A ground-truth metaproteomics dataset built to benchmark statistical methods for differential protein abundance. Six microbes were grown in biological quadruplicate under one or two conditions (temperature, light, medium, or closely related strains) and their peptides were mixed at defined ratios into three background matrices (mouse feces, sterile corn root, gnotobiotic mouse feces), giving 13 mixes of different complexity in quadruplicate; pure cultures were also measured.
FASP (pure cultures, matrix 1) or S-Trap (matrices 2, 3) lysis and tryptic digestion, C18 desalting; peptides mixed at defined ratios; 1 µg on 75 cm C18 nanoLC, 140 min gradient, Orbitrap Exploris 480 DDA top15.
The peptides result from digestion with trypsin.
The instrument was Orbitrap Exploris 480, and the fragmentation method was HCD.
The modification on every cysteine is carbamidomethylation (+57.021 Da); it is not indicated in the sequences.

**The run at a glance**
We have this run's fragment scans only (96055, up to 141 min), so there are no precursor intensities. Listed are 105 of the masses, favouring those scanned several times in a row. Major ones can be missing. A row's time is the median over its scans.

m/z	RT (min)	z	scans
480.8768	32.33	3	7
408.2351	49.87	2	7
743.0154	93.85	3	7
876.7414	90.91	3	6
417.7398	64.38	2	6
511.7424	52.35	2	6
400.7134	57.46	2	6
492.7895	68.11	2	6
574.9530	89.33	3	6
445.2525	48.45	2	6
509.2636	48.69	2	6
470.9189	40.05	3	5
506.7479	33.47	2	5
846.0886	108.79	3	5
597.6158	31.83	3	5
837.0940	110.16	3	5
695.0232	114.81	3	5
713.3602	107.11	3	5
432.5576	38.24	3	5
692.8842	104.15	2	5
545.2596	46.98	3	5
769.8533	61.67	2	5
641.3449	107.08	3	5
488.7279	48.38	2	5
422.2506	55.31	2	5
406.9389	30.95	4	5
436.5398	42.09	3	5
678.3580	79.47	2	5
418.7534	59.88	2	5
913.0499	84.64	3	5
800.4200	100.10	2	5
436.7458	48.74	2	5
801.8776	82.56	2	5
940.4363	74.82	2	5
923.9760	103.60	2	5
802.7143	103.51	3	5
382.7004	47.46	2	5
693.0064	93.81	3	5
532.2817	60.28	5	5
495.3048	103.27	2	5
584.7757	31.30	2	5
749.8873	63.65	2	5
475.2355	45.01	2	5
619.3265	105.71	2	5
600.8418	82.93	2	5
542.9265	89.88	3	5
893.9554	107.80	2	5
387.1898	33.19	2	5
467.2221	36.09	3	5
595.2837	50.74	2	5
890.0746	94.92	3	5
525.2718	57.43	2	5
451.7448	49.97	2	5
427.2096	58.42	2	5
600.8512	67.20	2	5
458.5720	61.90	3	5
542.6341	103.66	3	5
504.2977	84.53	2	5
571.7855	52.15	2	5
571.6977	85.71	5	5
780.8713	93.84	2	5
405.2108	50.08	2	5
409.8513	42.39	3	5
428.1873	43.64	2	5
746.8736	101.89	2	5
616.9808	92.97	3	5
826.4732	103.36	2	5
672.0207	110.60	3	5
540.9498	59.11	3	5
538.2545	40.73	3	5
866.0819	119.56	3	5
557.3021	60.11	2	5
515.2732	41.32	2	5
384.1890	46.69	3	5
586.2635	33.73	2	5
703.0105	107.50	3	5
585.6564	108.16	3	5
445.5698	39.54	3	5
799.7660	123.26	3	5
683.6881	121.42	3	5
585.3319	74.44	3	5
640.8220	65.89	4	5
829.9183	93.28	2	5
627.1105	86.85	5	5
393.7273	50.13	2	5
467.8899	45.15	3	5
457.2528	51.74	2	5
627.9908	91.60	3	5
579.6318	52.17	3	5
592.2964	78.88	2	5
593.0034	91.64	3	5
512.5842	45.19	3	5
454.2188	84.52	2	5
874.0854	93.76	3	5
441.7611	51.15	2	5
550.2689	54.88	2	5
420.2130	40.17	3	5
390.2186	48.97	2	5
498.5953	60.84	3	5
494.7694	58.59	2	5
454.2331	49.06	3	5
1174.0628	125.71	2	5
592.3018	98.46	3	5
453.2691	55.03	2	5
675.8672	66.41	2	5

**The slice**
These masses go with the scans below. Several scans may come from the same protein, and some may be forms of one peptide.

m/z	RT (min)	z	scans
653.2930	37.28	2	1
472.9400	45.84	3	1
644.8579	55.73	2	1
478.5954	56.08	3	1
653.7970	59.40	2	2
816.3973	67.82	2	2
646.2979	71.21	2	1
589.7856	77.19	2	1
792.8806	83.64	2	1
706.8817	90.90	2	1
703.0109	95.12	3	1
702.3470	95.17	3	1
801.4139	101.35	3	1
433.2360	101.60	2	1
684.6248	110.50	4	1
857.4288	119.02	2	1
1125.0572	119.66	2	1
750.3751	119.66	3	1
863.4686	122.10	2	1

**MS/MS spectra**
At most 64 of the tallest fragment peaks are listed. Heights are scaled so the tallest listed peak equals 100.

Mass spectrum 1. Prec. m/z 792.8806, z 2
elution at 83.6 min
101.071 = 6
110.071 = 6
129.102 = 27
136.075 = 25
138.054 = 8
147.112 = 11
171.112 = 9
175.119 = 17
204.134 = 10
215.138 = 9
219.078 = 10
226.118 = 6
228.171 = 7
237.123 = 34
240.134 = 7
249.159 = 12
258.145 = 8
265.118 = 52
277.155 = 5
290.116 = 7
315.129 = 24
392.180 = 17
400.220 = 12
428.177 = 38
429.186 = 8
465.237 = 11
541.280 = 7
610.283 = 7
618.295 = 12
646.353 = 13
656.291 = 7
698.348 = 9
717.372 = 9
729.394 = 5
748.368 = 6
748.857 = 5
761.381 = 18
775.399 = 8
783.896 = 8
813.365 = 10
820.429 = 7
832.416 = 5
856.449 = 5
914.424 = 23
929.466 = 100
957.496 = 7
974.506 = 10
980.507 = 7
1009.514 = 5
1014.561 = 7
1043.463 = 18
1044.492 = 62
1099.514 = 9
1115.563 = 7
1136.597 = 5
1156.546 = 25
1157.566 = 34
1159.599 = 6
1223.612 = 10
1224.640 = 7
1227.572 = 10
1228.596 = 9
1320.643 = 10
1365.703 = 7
Matched peaks:
ion	m/z
y1 +R	175.119
y6	646.353
y7 +N[Deamidated]	761.381
y8 +A	832.416
y9 +P	929.466
y9++	465.237
y10 +D	1044.492
y11 +I	1157.566
y12 +Y	1320.643
b2 +TY	265.118
b3 +Y	428.177
b5 +ID	656.291
a2	237.123
int(YI-CO)	249.159
int(YI)	277.155
int(YID)	392.180
immonium Y	136.075
Proposed sequence: TYYIDPAN[Deamidated]GTEAIR - low / TYYLDPAN[Deamidated]GTEAIR - low
Leucine and isoleucine cannot be told apart here.
Source protein: Delta-aminolevulinic acid dehydratase (hemB, Q1MIU9, Rhizobium johnstonii)

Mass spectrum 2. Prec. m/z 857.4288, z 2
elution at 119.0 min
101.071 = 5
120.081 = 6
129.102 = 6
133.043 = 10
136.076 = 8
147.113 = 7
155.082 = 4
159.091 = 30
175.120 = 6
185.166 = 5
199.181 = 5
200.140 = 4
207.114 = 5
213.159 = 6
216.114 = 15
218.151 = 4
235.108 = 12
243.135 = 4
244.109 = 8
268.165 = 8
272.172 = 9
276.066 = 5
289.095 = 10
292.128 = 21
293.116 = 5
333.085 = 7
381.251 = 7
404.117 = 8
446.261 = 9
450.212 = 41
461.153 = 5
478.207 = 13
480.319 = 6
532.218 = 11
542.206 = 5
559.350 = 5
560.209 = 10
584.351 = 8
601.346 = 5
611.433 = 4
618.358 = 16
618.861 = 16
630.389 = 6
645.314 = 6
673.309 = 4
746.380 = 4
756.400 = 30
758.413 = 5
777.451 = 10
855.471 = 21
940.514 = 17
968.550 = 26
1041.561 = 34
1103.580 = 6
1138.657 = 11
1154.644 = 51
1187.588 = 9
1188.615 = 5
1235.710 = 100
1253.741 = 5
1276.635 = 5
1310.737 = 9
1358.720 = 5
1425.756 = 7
Matched peaks:
ion	m/z
y1 +K	147.113
y2 +A	218.151
y4 +EV	446.261
y5 +I	559.350
y6 +A	630.389
y7 +F	777.451
y8 +Y	940.514
y9 +T	1041.561
y10 +L	1154.644
y12 +GV	1310.737
y13 +D	1425.756
b3 +AGC	289.095
b4 +D	404.117
b5 +G	461.153
b6 +V	560.209
b7 +L	673.309
y1-H2O	129.102
y2-H2O	200.140
y11-H2O	1235.710
y11-H2O++	618.358
b6-H2O	542.206
a2	101.071
a6	532.218
int(VL-CO)	185.166
int(VL)	213.159
int(IE)	243.135
int(CD)	276.066
int(GCD)	333.085
immonium F	120.081
immonium C(cam)	133.043
immonium Y	136.076
y11-H2O++ 13C	618.861
Proposed sequence: AGCDGVLTYFAIEVAK - high
Source protein: Delta-aminolevulinic acid dehydratase (hemB, Q1MIU9, Rhizobium johnstonii)

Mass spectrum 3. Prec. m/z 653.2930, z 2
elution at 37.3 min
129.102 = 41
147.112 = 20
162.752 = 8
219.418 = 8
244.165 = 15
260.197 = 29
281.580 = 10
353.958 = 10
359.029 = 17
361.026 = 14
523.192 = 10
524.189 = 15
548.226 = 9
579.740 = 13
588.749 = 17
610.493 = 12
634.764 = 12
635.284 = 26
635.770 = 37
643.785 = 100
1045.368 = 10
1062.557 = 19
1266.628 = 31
Matched peaks: nothing assigned
Proposed sequence: no confident match

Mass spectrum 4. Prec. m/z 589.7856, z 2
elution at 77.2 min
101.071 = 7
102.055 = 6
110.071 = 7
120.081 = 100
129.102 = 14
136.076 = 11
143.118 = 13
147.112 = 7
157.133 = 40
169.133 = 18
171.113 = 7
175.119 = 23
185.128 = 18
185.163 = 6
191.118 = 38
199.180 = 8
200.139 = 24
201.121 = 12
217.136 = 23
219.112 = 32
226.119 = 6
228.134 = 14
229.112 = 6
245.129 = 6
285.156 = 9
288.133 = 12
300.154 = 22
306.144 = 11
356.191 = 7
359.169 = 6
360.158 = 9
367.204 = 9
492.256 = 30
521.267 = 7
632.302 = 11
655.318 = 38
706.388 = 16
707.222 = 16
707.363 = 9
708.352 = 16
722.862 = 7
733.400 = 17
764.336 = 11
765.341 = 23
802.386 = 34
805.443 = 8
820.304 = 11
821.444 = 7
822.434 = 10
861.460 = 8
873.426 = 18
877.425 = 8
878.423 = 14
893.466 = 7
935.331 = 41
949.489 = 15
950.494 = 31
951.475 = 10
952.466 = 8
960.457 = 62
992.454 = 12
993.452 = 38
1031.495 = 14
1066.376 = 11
Matched peaks:
ion	m/z
y1 +R	175.119
y4 +GPY	492.256
y5 +Y	655.318
y6 +F	802.386
y7 +A	873.426
y8 +S	960.457
y9 +A	1031.495
b2 +FA	219.112
b3 +S	306.144
b3-H2O	288.133
b4-H2O	359.169
a2	191.118
immonium F	120.081
immonium Y	136.076
Proposed sequence: FASAFYGPYR - high
Source protein: Delta-aminolevulinic acid dehydratase (hemB, Q1MIU9, Rhizobium johnstonii)

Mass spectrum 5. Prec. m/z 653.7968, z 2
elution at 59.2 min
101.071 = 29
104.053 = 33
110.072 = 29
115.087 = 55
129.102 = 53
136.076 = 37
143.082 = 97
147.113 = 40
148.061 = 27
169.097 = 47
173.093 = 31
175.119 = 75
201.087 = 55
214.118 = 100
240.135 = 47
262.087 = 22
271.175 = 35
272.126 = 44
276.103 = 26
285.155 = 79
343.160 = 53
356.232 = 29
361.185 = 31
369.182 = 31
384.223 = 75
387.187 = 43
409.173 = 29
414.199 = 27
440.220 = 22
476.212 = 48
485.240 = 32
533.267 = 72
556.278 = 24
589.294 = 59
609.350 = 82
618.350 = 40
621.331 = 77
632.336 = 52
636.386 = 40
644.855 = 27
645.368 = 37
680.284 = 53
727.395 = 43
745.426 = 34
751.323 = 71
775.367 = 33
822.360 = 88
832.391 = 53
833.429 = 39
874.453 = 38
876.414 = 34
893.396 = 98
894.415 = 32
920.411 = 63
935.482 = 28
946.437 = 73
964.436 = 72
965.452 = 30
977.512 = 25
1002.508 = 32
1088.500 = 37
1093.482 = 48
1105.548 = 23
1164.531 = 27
Matched peaks:
ion	m/z
y1 +R	175.119
y3 +GE	361.185
y4 +D	476.212
y5 +I	589.294
y6 +W	775.367
y7 +G	832.391
y8 +N	946.437
y9 +M[Oxidation]	1093.482
y10 +A	1164.531
b2 +AA	143.082
b3 +A	214.118
a2	115.087
immonium M	104.053
Proposed sequence: AAAM[Oxidation]NGWIDGER - high
Source protein: Delta-aminolevulinic acid dehydratase (hemB, Q1MIU9, Rhizobium johnstonii)

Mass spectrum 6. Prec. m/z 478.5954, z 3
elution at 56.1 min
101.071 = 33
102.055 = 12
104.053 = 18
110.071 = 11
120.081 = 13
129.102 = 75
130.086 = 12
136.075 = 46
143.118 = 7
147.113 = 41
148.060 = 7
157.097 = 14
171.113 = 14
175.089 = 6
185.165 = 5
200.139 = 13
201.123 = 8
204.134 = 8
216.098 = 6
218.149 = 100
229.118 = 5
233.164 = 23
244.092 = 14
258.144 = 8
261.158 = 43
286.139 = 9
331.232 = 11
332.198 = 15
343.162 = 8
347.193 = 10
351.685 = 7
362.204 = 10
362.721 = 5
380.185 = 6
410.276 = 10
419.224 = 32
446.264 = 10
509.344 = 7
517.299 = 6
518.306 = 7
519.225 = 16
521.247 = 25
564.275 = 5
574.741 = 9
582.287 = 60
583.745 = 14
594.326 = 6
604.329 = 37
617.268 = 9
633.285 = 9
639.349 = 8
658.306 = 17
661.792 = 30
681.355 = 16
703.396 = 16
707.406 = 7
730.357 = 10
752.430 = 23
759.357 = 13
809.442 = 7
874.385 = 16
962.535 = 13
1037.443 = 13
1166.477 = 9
Matched peaks: nothing assigned
Proposed sequence: unidentified
Some peaks fit a peptide that may have been co-isolated: IGVEYDTHGMTGR, charge 3, m/z 479.23; its peaks: b2 171.113, y5 521.247, y6 658.306, y7 759.357, y8 874.385, y9 1037.443

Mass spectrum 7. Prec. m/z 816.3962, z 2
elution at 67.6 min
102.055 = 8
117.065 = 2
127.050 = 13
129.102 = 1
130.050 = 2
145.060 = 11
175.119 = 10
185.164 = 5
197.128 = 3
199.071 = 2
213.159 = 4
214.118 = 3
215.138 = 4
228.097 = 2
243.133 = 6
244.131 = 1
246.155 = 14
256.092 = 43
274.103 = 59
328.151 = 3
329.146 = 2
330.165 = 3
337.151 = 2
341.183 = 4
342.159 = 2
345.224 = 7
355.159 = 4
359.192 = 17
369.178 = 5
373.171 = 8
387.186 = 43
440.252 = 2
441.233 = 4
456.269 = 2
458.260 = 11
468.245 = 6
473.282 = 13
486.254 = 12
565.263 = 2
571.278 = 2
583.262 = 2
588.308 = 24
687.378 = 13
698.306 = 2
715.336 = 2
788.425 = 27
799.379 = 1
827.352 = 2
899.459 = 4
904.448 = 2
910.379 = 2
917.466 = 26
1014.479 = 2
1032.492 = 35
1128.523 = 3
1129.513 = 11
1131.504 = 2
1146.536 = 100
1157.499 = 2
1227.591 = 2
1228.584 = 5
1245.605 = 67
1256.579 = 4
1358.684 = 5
Matched peaks:
ion	m/z
y1 +R	175.119
y2 +A	246.155
y3 +V	345.224
y4 +Q	473.282
y5 +D	588.308
y6 +V	687.378
y7 +T	788.425
y8 +E	917.466
y9 +D	1032.492
y10 +N	1146.536
y11 +V	1245.605
y12 +I	1358.684
b2 +GS	145.060
b3 +E	274.103
b4 +I	387.186
b5 +V	486.254
y5-NH3	571.278
y8-H2O	899.459
y9-H2O	1014.479
y10-H2O	1128.523
y10-NH3	1129.513
y10-NH3++	565.263
y11-H2O	1227.591
y11-NH3	1228.584
b2-H2O	127.050
b3-H2O	256.092
b4-H2O	369.178
b5-H2O	468.245
a2	117.065
a4	359.192
a5	458.260
int(IV-CO)	185.164
int(IV)	213.159
int(VN)	214.118
int(EI-CO)	215.138
int(EI)	243.133
int(VND)	329.146
int(SEI)	330.165
immonium E	102.055
Proposed sequence: GSEIVNDETVDQVAR - high
Source protein: Delta-aminolevulinic acid dehydratase (hemB, Q1MIU9, Rhizobium johnstonii)

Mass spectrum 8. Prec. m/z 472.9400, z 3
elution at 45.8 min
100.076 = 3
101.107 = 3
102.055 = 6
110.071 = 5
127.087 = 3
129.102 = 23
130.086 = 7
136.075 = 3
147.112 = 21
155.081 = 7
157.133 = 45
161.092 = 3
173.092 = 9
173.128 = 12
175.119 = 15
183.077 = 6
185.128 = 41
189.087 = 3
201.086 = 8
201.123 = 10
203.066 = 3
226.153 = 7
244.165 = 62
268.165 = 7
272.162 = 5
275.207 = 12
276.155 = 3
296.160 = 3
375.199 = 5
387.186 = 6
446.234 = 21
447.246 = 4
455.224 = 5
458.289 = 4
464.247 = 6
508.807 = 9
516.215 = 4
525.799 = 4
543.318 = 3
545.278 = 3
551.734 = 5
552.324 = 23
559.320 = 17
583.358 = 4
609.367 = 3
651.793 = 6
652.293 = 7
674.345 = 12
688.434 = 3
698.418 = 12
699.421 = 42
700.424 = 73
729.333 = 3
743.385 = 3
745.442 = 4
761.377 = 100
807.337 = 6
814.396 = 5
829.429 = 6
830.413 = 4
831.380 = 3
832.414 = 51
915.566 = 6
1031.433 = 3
Matched peaks:
ion	m/z
y1 +K	147.112
y2 +K	275.207
y6	688.434
y9 +GGL	915.566
y9++	458.289
y10++ +T	508.807
y11++ +S	552.324
b2 +EA	201.086
y1-H2O	129.102
y1-NH3	130.086
y11-H2O++	543.318
b2-H2O	183.077
b3-H2O	296.160
a1	102.055
a2	173.092
immonium K	101.107
Proposed sequence: EAISTGGLLKGDKK - high
Source protein: Delta-aminolevulinic acid dehydratase (hemB, Q1MIU9, Rhizobium johnstonii)
Looks chimeric with: IASDIAEAR, charge 2, m/z 473.25; its peaks: y1 175.119, b2 185.128, b3 272.162, y3 375.199, b4 387.186, y4 446.234, y5 559.320, y6 674.345, y7 761.377, y8 832.414

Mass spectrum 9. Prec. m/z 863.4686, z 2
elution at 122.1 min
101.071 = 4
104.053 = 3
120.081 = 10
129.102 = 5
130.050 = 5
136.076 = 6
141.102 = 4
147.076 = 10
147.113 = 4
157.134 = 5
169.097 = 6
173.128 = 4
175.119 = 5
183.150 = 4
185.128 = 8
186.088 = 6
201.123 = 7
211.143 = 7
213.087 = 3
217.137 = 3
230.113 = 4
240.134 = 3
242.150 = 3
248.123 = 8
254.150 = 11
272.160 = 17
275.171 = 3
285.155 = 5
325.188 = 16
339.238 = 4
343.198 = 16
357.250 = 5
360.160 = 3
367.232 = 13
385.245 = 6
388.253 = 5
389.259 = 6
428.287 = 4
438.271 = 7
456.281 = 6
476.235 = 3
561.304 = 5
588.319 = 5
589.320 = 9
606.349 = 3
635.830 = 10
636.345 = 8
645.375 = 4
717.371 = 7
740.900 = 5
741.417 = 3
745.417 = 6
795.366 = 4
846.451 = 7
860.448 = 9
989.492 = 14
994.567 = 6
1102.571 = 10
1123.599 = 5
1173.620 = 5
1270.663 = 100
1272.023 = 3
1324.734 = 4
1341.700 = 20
Matched peaks:
ion	m/z
y1 +R	175.119
y5	561.304
y7 +AL	745.417
y8 +D	860.448
y9 +E	989.492
y10 +I	1102.571
y11 +A	1173.620
y12 +P	1270.663
y12++	635.830
y13 +A	1341.700
b2 +AL	185.128
b3 +S	272.160
b4 +I	385.245
b5 +A	456.281
b3-H2O	254.150
b4-H2O	367.232
b5-H2O	438.271
a2	157.134
a4	357.250
a5	428.287
int(AP-CO)	141.102
int(AP)	169.097
int(LS-CO)	173.128
int(LS)	201.123
int(APA)	240.134
Proposed sequence: ALSIAPAIEDALSGIER - high
Source protein: LysR family transcriptional regulator (RL1404, Q1MJF9, Rhizobium johnstonii)

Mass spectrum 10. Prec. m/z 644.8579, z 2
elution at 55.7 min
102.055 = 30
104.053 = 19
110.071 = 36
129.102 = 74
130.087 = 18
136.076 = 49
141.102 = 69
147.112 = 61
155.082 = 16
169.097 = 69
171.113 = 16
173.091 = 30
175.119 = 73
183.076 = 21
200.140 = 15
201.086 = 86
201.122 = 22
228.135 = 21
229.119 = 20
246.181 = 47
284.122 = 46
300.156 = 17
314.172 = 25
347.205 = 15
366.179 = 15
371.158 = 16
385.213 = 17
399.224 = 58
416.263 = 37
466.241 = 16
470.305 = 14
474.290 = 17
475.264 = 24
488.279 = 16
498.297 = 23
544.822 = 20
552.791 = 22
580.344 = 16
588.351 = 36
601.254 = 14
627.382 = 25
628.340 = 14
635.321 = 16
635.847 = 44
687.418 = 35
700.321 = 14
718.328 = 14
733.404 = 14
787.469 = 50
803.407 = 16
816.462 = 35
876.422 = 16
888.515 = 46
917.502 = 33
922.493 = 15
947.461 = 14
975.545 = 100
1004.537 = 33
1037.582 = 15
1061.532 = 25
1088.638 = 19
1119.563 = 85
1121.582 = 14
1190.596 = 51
Compared with scan 8, this peptide measures about 128.10 Da lighter. Recurring here: scan 8's b2 and y1. Moved by the same mass, divided by the ion's charge: that scan's y9 to 787.469 (y8 here), y11++ to 488.279 (y10++ here).
Matched peaks:
ion	m/z
y1 +K	147.112
y8	787.469
y9 +T	888.515
y10 +S	975.545
y10++	488.279
y11 +I	1088.638
y11++	544.822
y12++ +A	580.344
b2 +EA	201.086
b3 +I	314.172
y1-H2O	129.102
y1-NH3	130.087
b2-H2O	183.076
a1	102.055
a2	173.091
parent-H2O++	635.847
int(GGL)	228.135
Proposed sequence: EAISTGGLLKGDK - high
Source protein: Delta-aminolevulinic acid dehydratase (hemB, Q1MIU9, Rhizobium johnstonii)

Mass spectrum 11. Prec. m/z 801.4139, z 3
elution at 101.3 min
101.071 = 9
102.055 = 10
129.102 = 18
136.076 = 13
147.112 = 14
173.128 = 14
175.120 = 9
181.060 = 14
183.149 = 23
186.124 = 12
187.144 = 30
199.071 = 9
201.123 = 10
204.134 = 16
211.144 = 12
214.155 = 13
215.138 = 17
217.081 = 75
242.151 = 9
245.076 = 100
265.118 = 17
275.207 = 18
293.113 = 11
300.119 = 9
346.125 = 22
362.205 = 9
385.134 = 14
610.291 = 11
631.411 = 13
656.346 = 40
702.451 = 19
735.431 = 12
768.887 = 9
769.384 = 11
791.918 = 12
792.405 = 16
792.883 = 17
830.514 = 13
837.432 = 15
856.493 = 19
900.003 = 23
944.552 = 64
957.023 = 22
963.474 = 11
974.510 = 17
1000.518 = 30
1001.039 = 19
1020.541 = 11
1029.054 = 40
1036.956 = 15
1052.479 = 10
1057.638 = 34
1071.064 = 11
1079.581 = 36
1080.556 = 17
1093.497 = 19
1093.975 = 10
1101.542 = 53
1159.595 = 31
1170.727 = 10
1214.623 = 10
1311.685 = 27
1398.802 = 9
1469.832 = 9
Matched peaks:
ion	m/z
y1 +K	147.112
y2 +K	275.207
y6	631.411
y7 +A	702.451
y8 +Q	830.514
y9 +N	944.552
y10 +I	1057.638
y11 +L	1170.727
y13 +NN	1398.802
y14 +A	1469.832
y14++	735.431
y16++ +LE	856.493
y17++ +S	900.003
y18++ +N	957.023
y20++ +GS	1029.054
y21++ +T	1079.581
b2 +DE	245.076
b3 +T	346.125
y1-H2O	129.102
y20-NH3++	1020.541
y21-NH3++	1071.064
b4-H2O	385.134
a2	217.081
int(SL-CO)	173.128
int(SL)	201.123
immonium Q	101.071
immonium E	102.055
Proposed sequence: DETGSNSLEANNLINQATAAIKK - high
Source protein: Delta-aminolevulinic acid dehydratase (hemB, Q1MIU9, Rhizobium johnstonii)
Looks chimeric with: YEPITYGEYIDLK, charge 2, m/z 802.40; its peaks: b2 293.113, y7 837.432, y9 1101.542, y10 1214.623, y11 1311.685

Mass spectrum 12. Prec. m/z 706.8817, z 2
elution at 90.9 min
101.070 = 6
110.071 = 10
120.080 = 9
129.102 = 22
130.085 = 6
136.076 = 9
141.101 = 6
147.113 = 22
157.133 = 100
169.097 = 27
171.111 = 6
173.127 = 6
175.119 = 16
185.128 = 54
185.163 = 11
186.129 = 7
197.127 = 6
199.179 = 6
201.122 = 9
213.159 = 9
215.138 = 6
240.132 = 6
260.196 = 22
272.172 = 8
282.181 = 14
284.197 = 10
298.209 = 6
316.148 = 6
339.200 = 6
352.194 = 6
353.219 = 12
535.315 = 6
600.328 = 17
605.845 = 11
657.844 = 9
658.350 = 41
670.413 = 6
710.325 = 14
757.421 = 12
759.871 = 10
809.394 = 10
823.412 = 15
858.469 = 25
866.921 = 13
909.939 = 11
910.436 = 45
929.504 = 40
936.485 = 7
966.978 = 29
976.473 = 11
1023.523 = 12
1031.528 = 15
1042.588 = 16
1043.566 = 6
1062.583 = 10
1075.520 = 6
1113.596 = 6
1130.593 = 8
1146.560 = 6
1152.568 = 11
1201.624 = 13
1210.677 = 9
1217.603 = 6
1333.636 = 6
Matched peaks:
ion	m/z
y1 +R	175.119
y6	658.350
y7 +V	757.421
y8 +T	858.469
y9 +A	929.504
y10 +I	1042.588
y12 +PA	1210.677
y12++	605.845
Proposed sequence: AMPAIATVPESIGR - high
Source protein: LysR family transcriptional regulator (RL1404, Q1MJF9, Rhizobium johnstonii)
Looks chimeric with: CTESLLFEMQR, charge 2, m/z 707.33; its peaks: y5 710.325, y6 823.412, y8 1023.523, y9 1152.568

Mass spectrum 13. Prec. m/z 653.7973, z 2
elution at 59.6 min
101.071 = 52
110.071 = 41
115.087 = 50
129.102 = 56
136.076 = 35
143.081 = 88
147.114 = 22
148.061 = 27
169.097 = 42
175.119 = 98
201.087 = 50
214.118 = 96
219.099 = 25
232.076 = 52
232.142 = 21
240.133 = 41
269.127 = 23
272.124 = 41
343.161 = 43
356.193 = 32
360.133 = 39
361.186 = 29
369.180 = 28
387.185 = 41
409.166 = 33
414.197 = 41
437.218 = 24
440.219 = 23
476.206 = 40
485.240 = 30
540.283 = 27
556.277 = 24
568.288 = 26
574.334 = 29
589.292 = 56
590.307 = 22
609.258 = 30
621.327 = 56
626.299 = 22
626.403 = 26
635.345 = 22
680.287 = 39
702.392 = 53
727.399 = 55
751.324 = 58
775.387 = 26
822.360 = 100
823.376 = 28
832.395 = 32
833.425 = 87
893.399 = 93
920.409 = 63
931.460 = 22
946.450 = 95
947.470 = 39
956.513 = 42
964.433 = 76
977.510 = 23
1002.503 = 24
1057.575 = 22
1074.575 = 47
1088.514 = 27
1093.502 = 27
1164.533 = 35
The same precursor as scan 5 and at about the same time. Shared peaks include that scan's b3, y1, y3, y4, y5, y7, y8 and y10.
Matched peaks:
ion	m/z
y1 +R	175.119
y3 +GE	361.186
y4 +D	476.206
y5 +I	589.292
y6 +W	775.387
y7 +G	832.395
y8 +N	946.450
y10 +AM[Oxidation]	1164.533
b2 +AA	143.081
b3 +A	214.118
a2	115.087
Proposed sequence: AAAM[Oxidation]NGWIDGER - high
Source protein: Delta-aminolevulinic acid dehydratase (hemB, Q1MIU9, Rhizobium johnstonii)
Looks chimeric with: ACQLMQQSLAR, charge 2, m/z 653.32; its peaks: b2 232.076, b3 360.133, y5 574.334, y6 702.392, y7 833.425, y9 1074.575

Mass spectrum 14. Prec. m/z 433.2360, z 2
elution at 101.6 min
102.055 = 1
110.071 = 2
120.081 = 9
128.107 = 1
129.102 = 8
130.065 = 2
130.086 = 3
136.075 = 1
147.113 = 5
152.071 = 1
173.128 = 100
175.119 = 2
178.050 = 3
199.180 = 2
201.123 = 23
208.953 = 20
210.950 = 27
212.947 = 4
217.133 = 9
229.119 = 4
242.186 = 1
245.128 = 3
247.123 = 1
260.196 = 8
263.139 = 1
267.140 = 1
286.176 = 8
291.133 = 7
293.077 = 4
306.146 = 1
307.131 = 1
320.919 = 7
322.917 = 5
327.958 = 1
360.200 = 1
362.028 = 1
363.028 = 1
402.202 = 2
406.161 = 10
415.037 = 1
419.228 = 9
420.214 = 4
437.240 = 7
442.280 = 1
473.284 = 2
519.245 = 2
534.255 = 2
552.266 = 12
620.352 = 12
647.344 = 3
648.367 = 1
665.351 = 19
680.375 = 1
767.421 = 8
Matched peaks: nothing assigned
Proposed sequence: no peptide assigned

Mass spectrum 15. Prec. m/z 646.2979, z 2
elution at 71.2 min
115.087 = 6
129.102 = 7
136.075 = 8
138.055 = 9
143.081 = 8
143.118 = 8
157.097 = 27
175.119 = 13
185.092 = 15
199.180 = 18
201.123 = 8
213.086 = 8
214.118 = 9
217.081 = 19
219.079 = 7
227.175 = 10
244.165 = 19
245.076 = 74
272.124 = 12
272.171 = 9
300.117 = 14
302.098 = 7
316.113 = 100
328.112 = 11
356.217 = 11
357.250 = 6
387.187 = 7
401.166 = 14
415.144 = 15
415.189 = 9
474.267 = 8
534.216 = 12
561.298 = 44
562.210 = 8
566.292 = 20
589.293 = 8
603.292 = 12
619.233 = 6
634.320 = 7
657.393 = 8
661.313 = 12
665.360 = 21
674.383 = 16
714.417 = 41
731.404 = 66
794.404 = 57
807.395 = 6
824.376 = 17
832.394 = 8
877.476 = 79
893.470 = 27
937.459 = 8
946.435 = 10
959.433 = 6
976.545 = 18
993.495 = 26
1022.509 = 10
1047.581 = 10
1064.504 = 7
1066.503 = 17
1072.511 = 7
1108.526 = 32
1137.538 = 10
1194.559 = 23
Matched peaks:
ion	m/z
y1 +R	175.119
y5	589.293
y7 +GW	832.394
y8 +N	946.435
b2 +AA	143.081
b3 +A	214.118
a2	115.087
Proposed sequence: AAAMNGWIDGER picked at isotope +1 - medium
Source protein: Delta-aminolevulinic acid dehydratase (hemB, Q1MIU9, Rhizobium johnstonii), if the peptide is right

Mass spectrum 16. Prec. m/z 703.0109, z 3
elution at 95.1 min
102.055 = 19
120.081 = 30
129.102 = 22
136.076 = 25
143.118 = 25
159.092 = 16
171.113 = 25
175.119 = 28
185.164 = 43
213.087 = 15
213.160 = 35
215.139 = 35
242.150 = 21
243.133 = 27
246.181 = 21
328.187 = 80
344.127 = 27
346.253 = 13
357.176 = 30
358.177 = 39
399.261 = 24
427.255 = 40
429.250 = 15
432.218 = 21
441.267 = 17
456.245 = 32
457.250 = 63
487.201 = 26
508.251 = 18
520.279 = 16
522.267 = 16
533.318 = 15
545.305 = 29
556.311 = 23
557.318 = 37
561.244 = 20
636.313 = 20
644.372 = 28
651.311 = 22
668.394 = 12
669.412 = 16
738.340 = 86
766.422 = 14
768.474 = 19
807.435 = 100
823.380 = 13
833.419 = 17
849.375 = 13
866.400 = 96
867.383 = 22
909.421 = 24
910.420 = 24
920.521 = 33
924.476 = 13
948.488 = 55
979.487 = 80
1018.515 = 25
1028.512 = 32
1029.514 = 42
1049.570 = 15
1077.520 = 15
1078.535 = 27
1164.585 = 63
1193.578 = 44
Matched peaks:
ion	m/z
y1 +R	175.119
y4 +GEF	508.251
y5 +Q	636.313
y7 +SW	909.421
y9 +PA	1077.520
b7	766.422
b8++ +F	457.250
b9 +D	1028.512
immonium E	102.055
immonium F	120.081
immonium W	159.092
y7 13C	910.420
b9 13C	1029.514
Proposed sequence: AIRPQAEFDPASWQGEFR picked at isotope +2 - medium
Source protein: LysR family transcriptional regulator (RL1404, Q1MJF9, Rhizobium johnstonii), if the peptide is right

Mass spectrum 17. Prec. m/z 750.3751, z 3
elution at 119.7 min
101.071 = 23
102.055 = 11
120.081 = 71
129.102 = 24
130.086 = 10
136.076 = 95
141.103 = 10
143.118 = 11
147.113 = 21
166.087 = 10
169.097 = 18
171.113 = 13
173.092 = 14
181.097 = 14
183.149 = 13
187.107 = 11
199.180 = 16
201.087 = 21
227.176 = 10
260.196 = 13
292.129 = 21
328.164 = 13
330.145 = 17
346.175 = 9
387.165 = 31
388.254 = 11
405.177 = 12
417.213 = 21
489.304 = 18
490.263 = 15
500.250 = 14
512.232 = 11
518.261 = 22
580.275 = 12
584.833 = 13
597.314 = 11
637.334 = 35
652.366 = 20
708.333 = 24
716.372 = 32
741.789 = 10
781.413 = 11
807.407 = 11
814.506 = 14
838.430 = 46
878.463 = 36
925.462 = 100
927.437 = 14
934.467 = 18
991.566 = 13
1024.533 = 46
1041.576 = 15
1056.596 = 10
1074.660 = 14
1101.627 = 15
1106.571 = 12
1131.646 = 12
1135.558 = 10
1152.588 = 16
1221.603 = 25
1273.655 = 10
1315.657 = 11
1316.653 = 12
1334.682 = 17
Matched peaks:
ion	m/z
y1 +K	147.113
y2 +I	260.196
y3 +Q	388.254
y4 +T	489.304
y5 +Y	652.366
y6 +E	781.413
y7 +G	838.430
y8 +S	925.462
y9 +V	1024.533
y10 +Q	1152.588
y11 +Y	1315.657
b2 +EA	201.087
b4 +FG	405.177
b5 +L	518.261
b9	934.467
y1-H2O	129.102
y1-NH3	130.086
y10-NH3	1135.558
b3-H2O	330.145
b4-H2O	387.165
b5-H2O	500.250
a1	102.055
a2	173.092
a5	490.263
int(GL-CO)	143.118
int(VS-H2O)	169.097
int(GL)	171.113
int(VS)	187.107
int(YQ)	292.129
int(PTF-H2O)	328.164
int(PTF)	346.175
int(PTFA)	417.213
int(PTFAY)	580.275
int(PTFAYQ)	708.333
immonium Q	101.071
immonium F	120.081
immonium Y	136.076
y11 13C	1316.653
Proposed sequence: EAFGLPTFAYQVSGEYTQIK - high
Source protein: Delta-aminolevulinic acid dehydratase (hemB, Q1MIU9, Rhizobium johnstonii)

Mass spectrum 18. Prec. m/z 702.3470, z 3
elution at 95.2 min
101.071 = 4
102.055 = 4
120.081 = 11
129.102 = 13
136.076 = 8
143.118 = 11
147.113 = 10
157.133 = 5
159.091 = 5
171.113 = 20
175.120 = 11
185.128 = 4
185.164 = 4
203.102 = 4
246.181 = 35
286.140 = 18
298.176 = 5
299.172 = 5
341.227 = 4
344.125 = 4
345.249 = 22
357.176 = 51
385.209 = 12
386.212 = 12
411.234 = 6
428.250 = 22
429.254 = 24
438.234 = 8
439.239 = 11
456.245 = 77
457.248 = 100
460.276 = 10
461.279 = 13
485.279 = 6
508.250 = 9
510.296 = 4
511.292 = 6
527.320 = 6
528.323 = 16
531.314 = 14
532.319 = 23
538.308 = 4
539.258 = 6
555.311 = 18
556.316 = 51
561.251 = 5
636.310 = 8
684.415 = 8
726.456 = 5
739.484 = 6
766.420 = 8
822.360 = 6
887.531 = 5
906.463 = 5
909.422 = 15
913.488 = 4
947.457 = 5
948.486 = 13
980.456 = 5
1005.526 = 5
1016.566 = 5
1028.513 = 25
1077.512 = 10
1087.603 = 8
Matched peaks:
ion	m/z
y1 +R	175.120
y4 +GEF	508.250
y5 +Q	636.310
y7 +SW	909.422
y8 +A	980.456
y9 +P	1077.512
y9++	539.258
b2 +AI	185.128
b3 +R	341.227
b7	766.420
b8 +F	913.488
b8++	457.248
b9 +D	1028.513
a2	157.133
immonium Q	101.071
immonium E	102.055
immonium F	120.081
immonium W	159.091
Proposed sequence: AIRPQAEFDPASWQGEFR - high
Source protein: LysR family transcriptional regulator (RL1404, Q1MJF9, Rhizobium johnstonii)

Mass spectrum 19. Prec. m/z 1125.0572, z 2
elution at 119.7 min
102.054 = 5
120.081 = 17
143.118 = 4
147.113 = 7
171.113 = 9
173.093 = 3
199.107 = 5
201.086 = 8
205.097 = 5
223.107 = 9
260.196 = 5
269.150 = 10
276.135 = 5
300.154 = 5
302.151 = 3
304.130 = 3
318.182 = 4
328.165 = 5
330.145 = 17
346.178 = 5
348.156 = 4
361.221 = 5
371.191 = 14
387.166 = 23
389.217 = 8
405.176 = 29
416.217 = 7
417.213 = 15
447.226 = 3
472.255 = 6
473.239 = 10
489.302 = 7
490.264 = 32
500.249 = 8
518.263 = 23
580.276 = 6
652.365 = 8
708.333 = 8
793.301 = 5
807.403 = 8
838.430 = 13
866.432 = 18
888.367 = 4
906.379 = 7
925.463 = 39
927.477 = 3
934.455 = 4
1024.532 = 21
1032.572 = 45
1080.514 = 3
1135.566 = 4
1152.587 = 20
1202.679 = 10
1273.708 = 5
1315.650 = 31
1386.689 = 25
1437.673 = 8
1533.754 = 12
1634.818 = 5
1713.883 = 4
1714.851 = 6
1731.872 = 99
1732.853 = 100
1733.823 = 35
The same neutral mass as scan 17, at another charge and at about the same time. Recurring here: scan 17's y2, y4, y5, y7, y8, y9, y10 and y11.
Matched peaks:
ion	m/z
y1 +K	147.113
y2 +I	260.196
y4 +TQ	489.302
y5 +Y	652.365
y7 +GE	838.430
y8 +S	925.463
y9 +V	1024.532
y10 +Q	1152.587
y11 +Y	1315.650
y12 +A	1386.689
y13 +F	1533.754
y14 +T	1634.818
y15 +P	1731.872
y15++	866.432
b2 +EA	201.086
b3 +F	348.156
b4 +G	405.176
b5 +L	518.263
y10-NH3	1135.566
b3-H2O	330.145
b4-H2O	387.166
b5-H2O	500.249
a1	102.054
a2	173.093
a5	490.264
int(GL-CO)	143.118
int(GL)	171.113
int(PT)	199.107
int(FG)	205.097
int(AFG)	276.135
int(FGL)	318.182
int(PTF-H2O)	328.165
int(PTF)	346.178
int(AFGL)	389.217
int(PTFA)	417.213
int(PTFAY)	580.276
int(PTFAYQ)	708.333
immonium F	120.081
Proposed sequence: EAFGLPTFAYQVSGEYTQIK - high
Source protein: Delta-aminolevulinic acid dehydratase (hemB, Q1MIU9, Rhizobium johnstonii)

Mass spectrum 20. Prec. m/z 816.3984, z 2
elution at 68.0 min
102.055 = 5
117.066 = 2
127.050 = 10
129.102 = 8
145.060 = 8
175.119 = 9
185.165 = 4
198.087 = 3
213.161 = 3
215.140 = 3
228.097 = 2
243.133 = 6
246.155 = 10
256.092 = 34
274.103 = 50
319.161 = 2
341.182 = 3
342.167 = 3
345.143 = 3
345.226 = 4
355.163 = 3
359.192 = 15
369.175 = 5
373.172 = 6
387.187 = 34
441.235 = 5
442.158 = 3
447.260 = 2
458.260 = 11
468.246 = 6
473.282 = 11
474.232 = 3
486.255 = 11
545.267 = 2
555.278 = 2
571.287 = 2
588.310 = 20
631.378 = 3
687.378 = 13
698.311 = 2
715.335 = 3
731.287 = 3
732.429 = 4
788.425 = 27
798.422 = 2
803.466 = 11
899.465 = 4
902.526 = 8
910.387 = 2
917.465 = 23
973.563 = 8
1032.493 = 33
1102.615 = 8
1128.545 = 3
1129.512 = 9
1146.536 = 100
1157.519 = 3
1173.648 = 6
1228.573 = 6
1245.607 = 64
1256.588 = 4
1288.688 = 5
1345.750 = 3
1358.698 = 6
The same precursor as scan 7 and at about the same time. The peaks in common include that scan's y5, y6, y7, y8, y9, y10, y11 and y12.
Matched peaks:
ion	m/z
y1 +R	175.119
y2 +A	246.155
y3 +V	345.226
y4 +Q	473.282
y5 +D	588.310
y6 +V	687.378
y7 +T	788.425
y8 +E	917.465
y9 +D	1032.493
y10 +N	1146.536
y11 +V	1245.607
y12 +I	1358.698
b2 +GS	145.060
b3 +E	274.103
b4 +I	387.187
b5 +V	486.255
y5-NH3	571.287
y8-H2O	899.465
y10-NH3	1129.512
y11-NH3	1228.573
b2-H2O	127.050
b3-H2O	256.092
b4-H2O	369.175
b5-H2O	468.246
a2	117.066
a4	359.192
a5	458.260
int(IV-CO)	185.165
int(IV)	213.161
int(EI-CO)	215.140
int(EI)	243.133
immonium E	102.055
Proposed sequence: GSEIVNDETVDQVAR - high
Source protein: Delta-aminolevulinic acid dehydratase (hemB, Q1MIU9, Rhizobium johnstonii)

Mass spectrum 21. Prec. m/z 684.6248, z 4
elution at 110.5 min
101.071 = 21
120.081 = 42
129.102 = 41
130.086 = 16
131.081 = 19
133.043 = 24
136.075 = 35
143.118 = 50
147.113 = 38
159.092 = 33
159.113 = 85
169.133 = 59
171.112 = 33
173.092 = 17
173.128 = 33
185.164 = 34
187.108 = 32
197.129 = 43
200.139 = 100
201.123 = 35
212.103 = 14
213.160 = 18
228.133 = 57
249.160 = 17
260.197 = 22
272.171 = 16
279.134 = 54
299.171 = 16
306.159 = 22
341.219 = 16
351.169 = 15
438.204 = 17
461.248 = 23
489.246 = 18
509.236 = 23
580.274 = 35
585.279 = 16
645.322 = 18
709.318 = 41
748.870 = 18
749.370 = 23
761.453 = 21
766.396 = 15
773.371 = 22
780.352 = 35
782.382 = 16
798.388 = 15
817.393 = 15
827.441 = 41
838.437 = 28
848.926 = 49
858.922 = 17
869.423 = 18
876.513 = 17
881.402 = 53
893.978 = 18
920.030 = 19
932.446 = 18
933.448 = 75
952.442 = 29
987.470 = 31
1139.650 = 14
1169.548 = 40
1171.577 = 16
Matched peaks: nothing assigned
Proposed sequence: unknown

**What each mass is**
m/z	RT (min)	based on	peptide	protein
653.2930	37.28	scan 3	not assigned	-
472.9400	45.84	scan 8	EAISTGGLLKGDKK	hemB
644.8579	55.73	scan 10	EAISTGGLLKGDK	hemB
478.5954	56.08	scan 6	not assigned	-
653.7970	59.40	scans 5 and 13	AAAM[Oxidation]NGWIDGER	hemB
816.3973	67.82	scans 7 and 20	GSEIVNDETVDQVAR	hemB
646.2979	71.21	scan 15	AAAMNGWIDGER picked at isotope +1 (uncertain)	hemB, if the peptide is right
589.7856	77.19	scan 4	FASAFYGPYR	hemB
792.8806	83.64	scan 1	TYYIDPAN[Deamidated]GTEAIR (I or L uncertain)	hemB
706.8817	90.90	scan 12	AMPAIATVPESIGR	LysR family transcriptional regulator (Q1MJF9)
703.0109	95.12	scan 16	AIRPQAEFDPASWQGEFR picked at isotope +2 (uncertain)	LysR family transcriptional regulator (Q1MJF9), if the peptide is right
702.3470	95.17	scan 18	AIRPQAEFDPASWQGEFR	LysR family transcriptional regulator (Q1MJF9)
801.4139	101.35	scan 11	DETGSNSLEANNLINQATAAIKK	hemB
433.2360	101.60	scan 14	not assigned	-
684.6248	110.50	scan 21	not assigned	-
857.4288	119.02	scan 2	AGCDGVLTYFAIEVAK	hemB
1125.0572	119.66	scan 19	EAFGLPTFAYQVSGEYTQIK	hemB
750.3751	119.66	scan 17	EAFGLPTFAYQVSGEYTQIK	hemB
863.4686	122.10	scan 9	ALSIAPAIEDALSGIER	LysR family transcriptional regulator (Q1MJF9)

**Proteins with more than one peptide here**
- Scans 1, 2, 4, 5, 7, 8, 10, 11, 13, 17, 19 and 20: 9 peptides of Delta-aminolevulinic acid dehydratase (hemB, Q1MIU9, Rhizobium johnstonii). These scans cover residues 97-119, 146-160, 207-244, 274-305 and 317-332 of its 337 residues. Scan 15 may belong here too.
- Scans 9, 12 and 18: 3 peptides of LysR family transcriptional regulator (RL1404, Q1MJF9, Rhizobium johnstonii). These scans cover residues 70-104 and 242-255 of its 320 residues. Scan 16 may belong here too.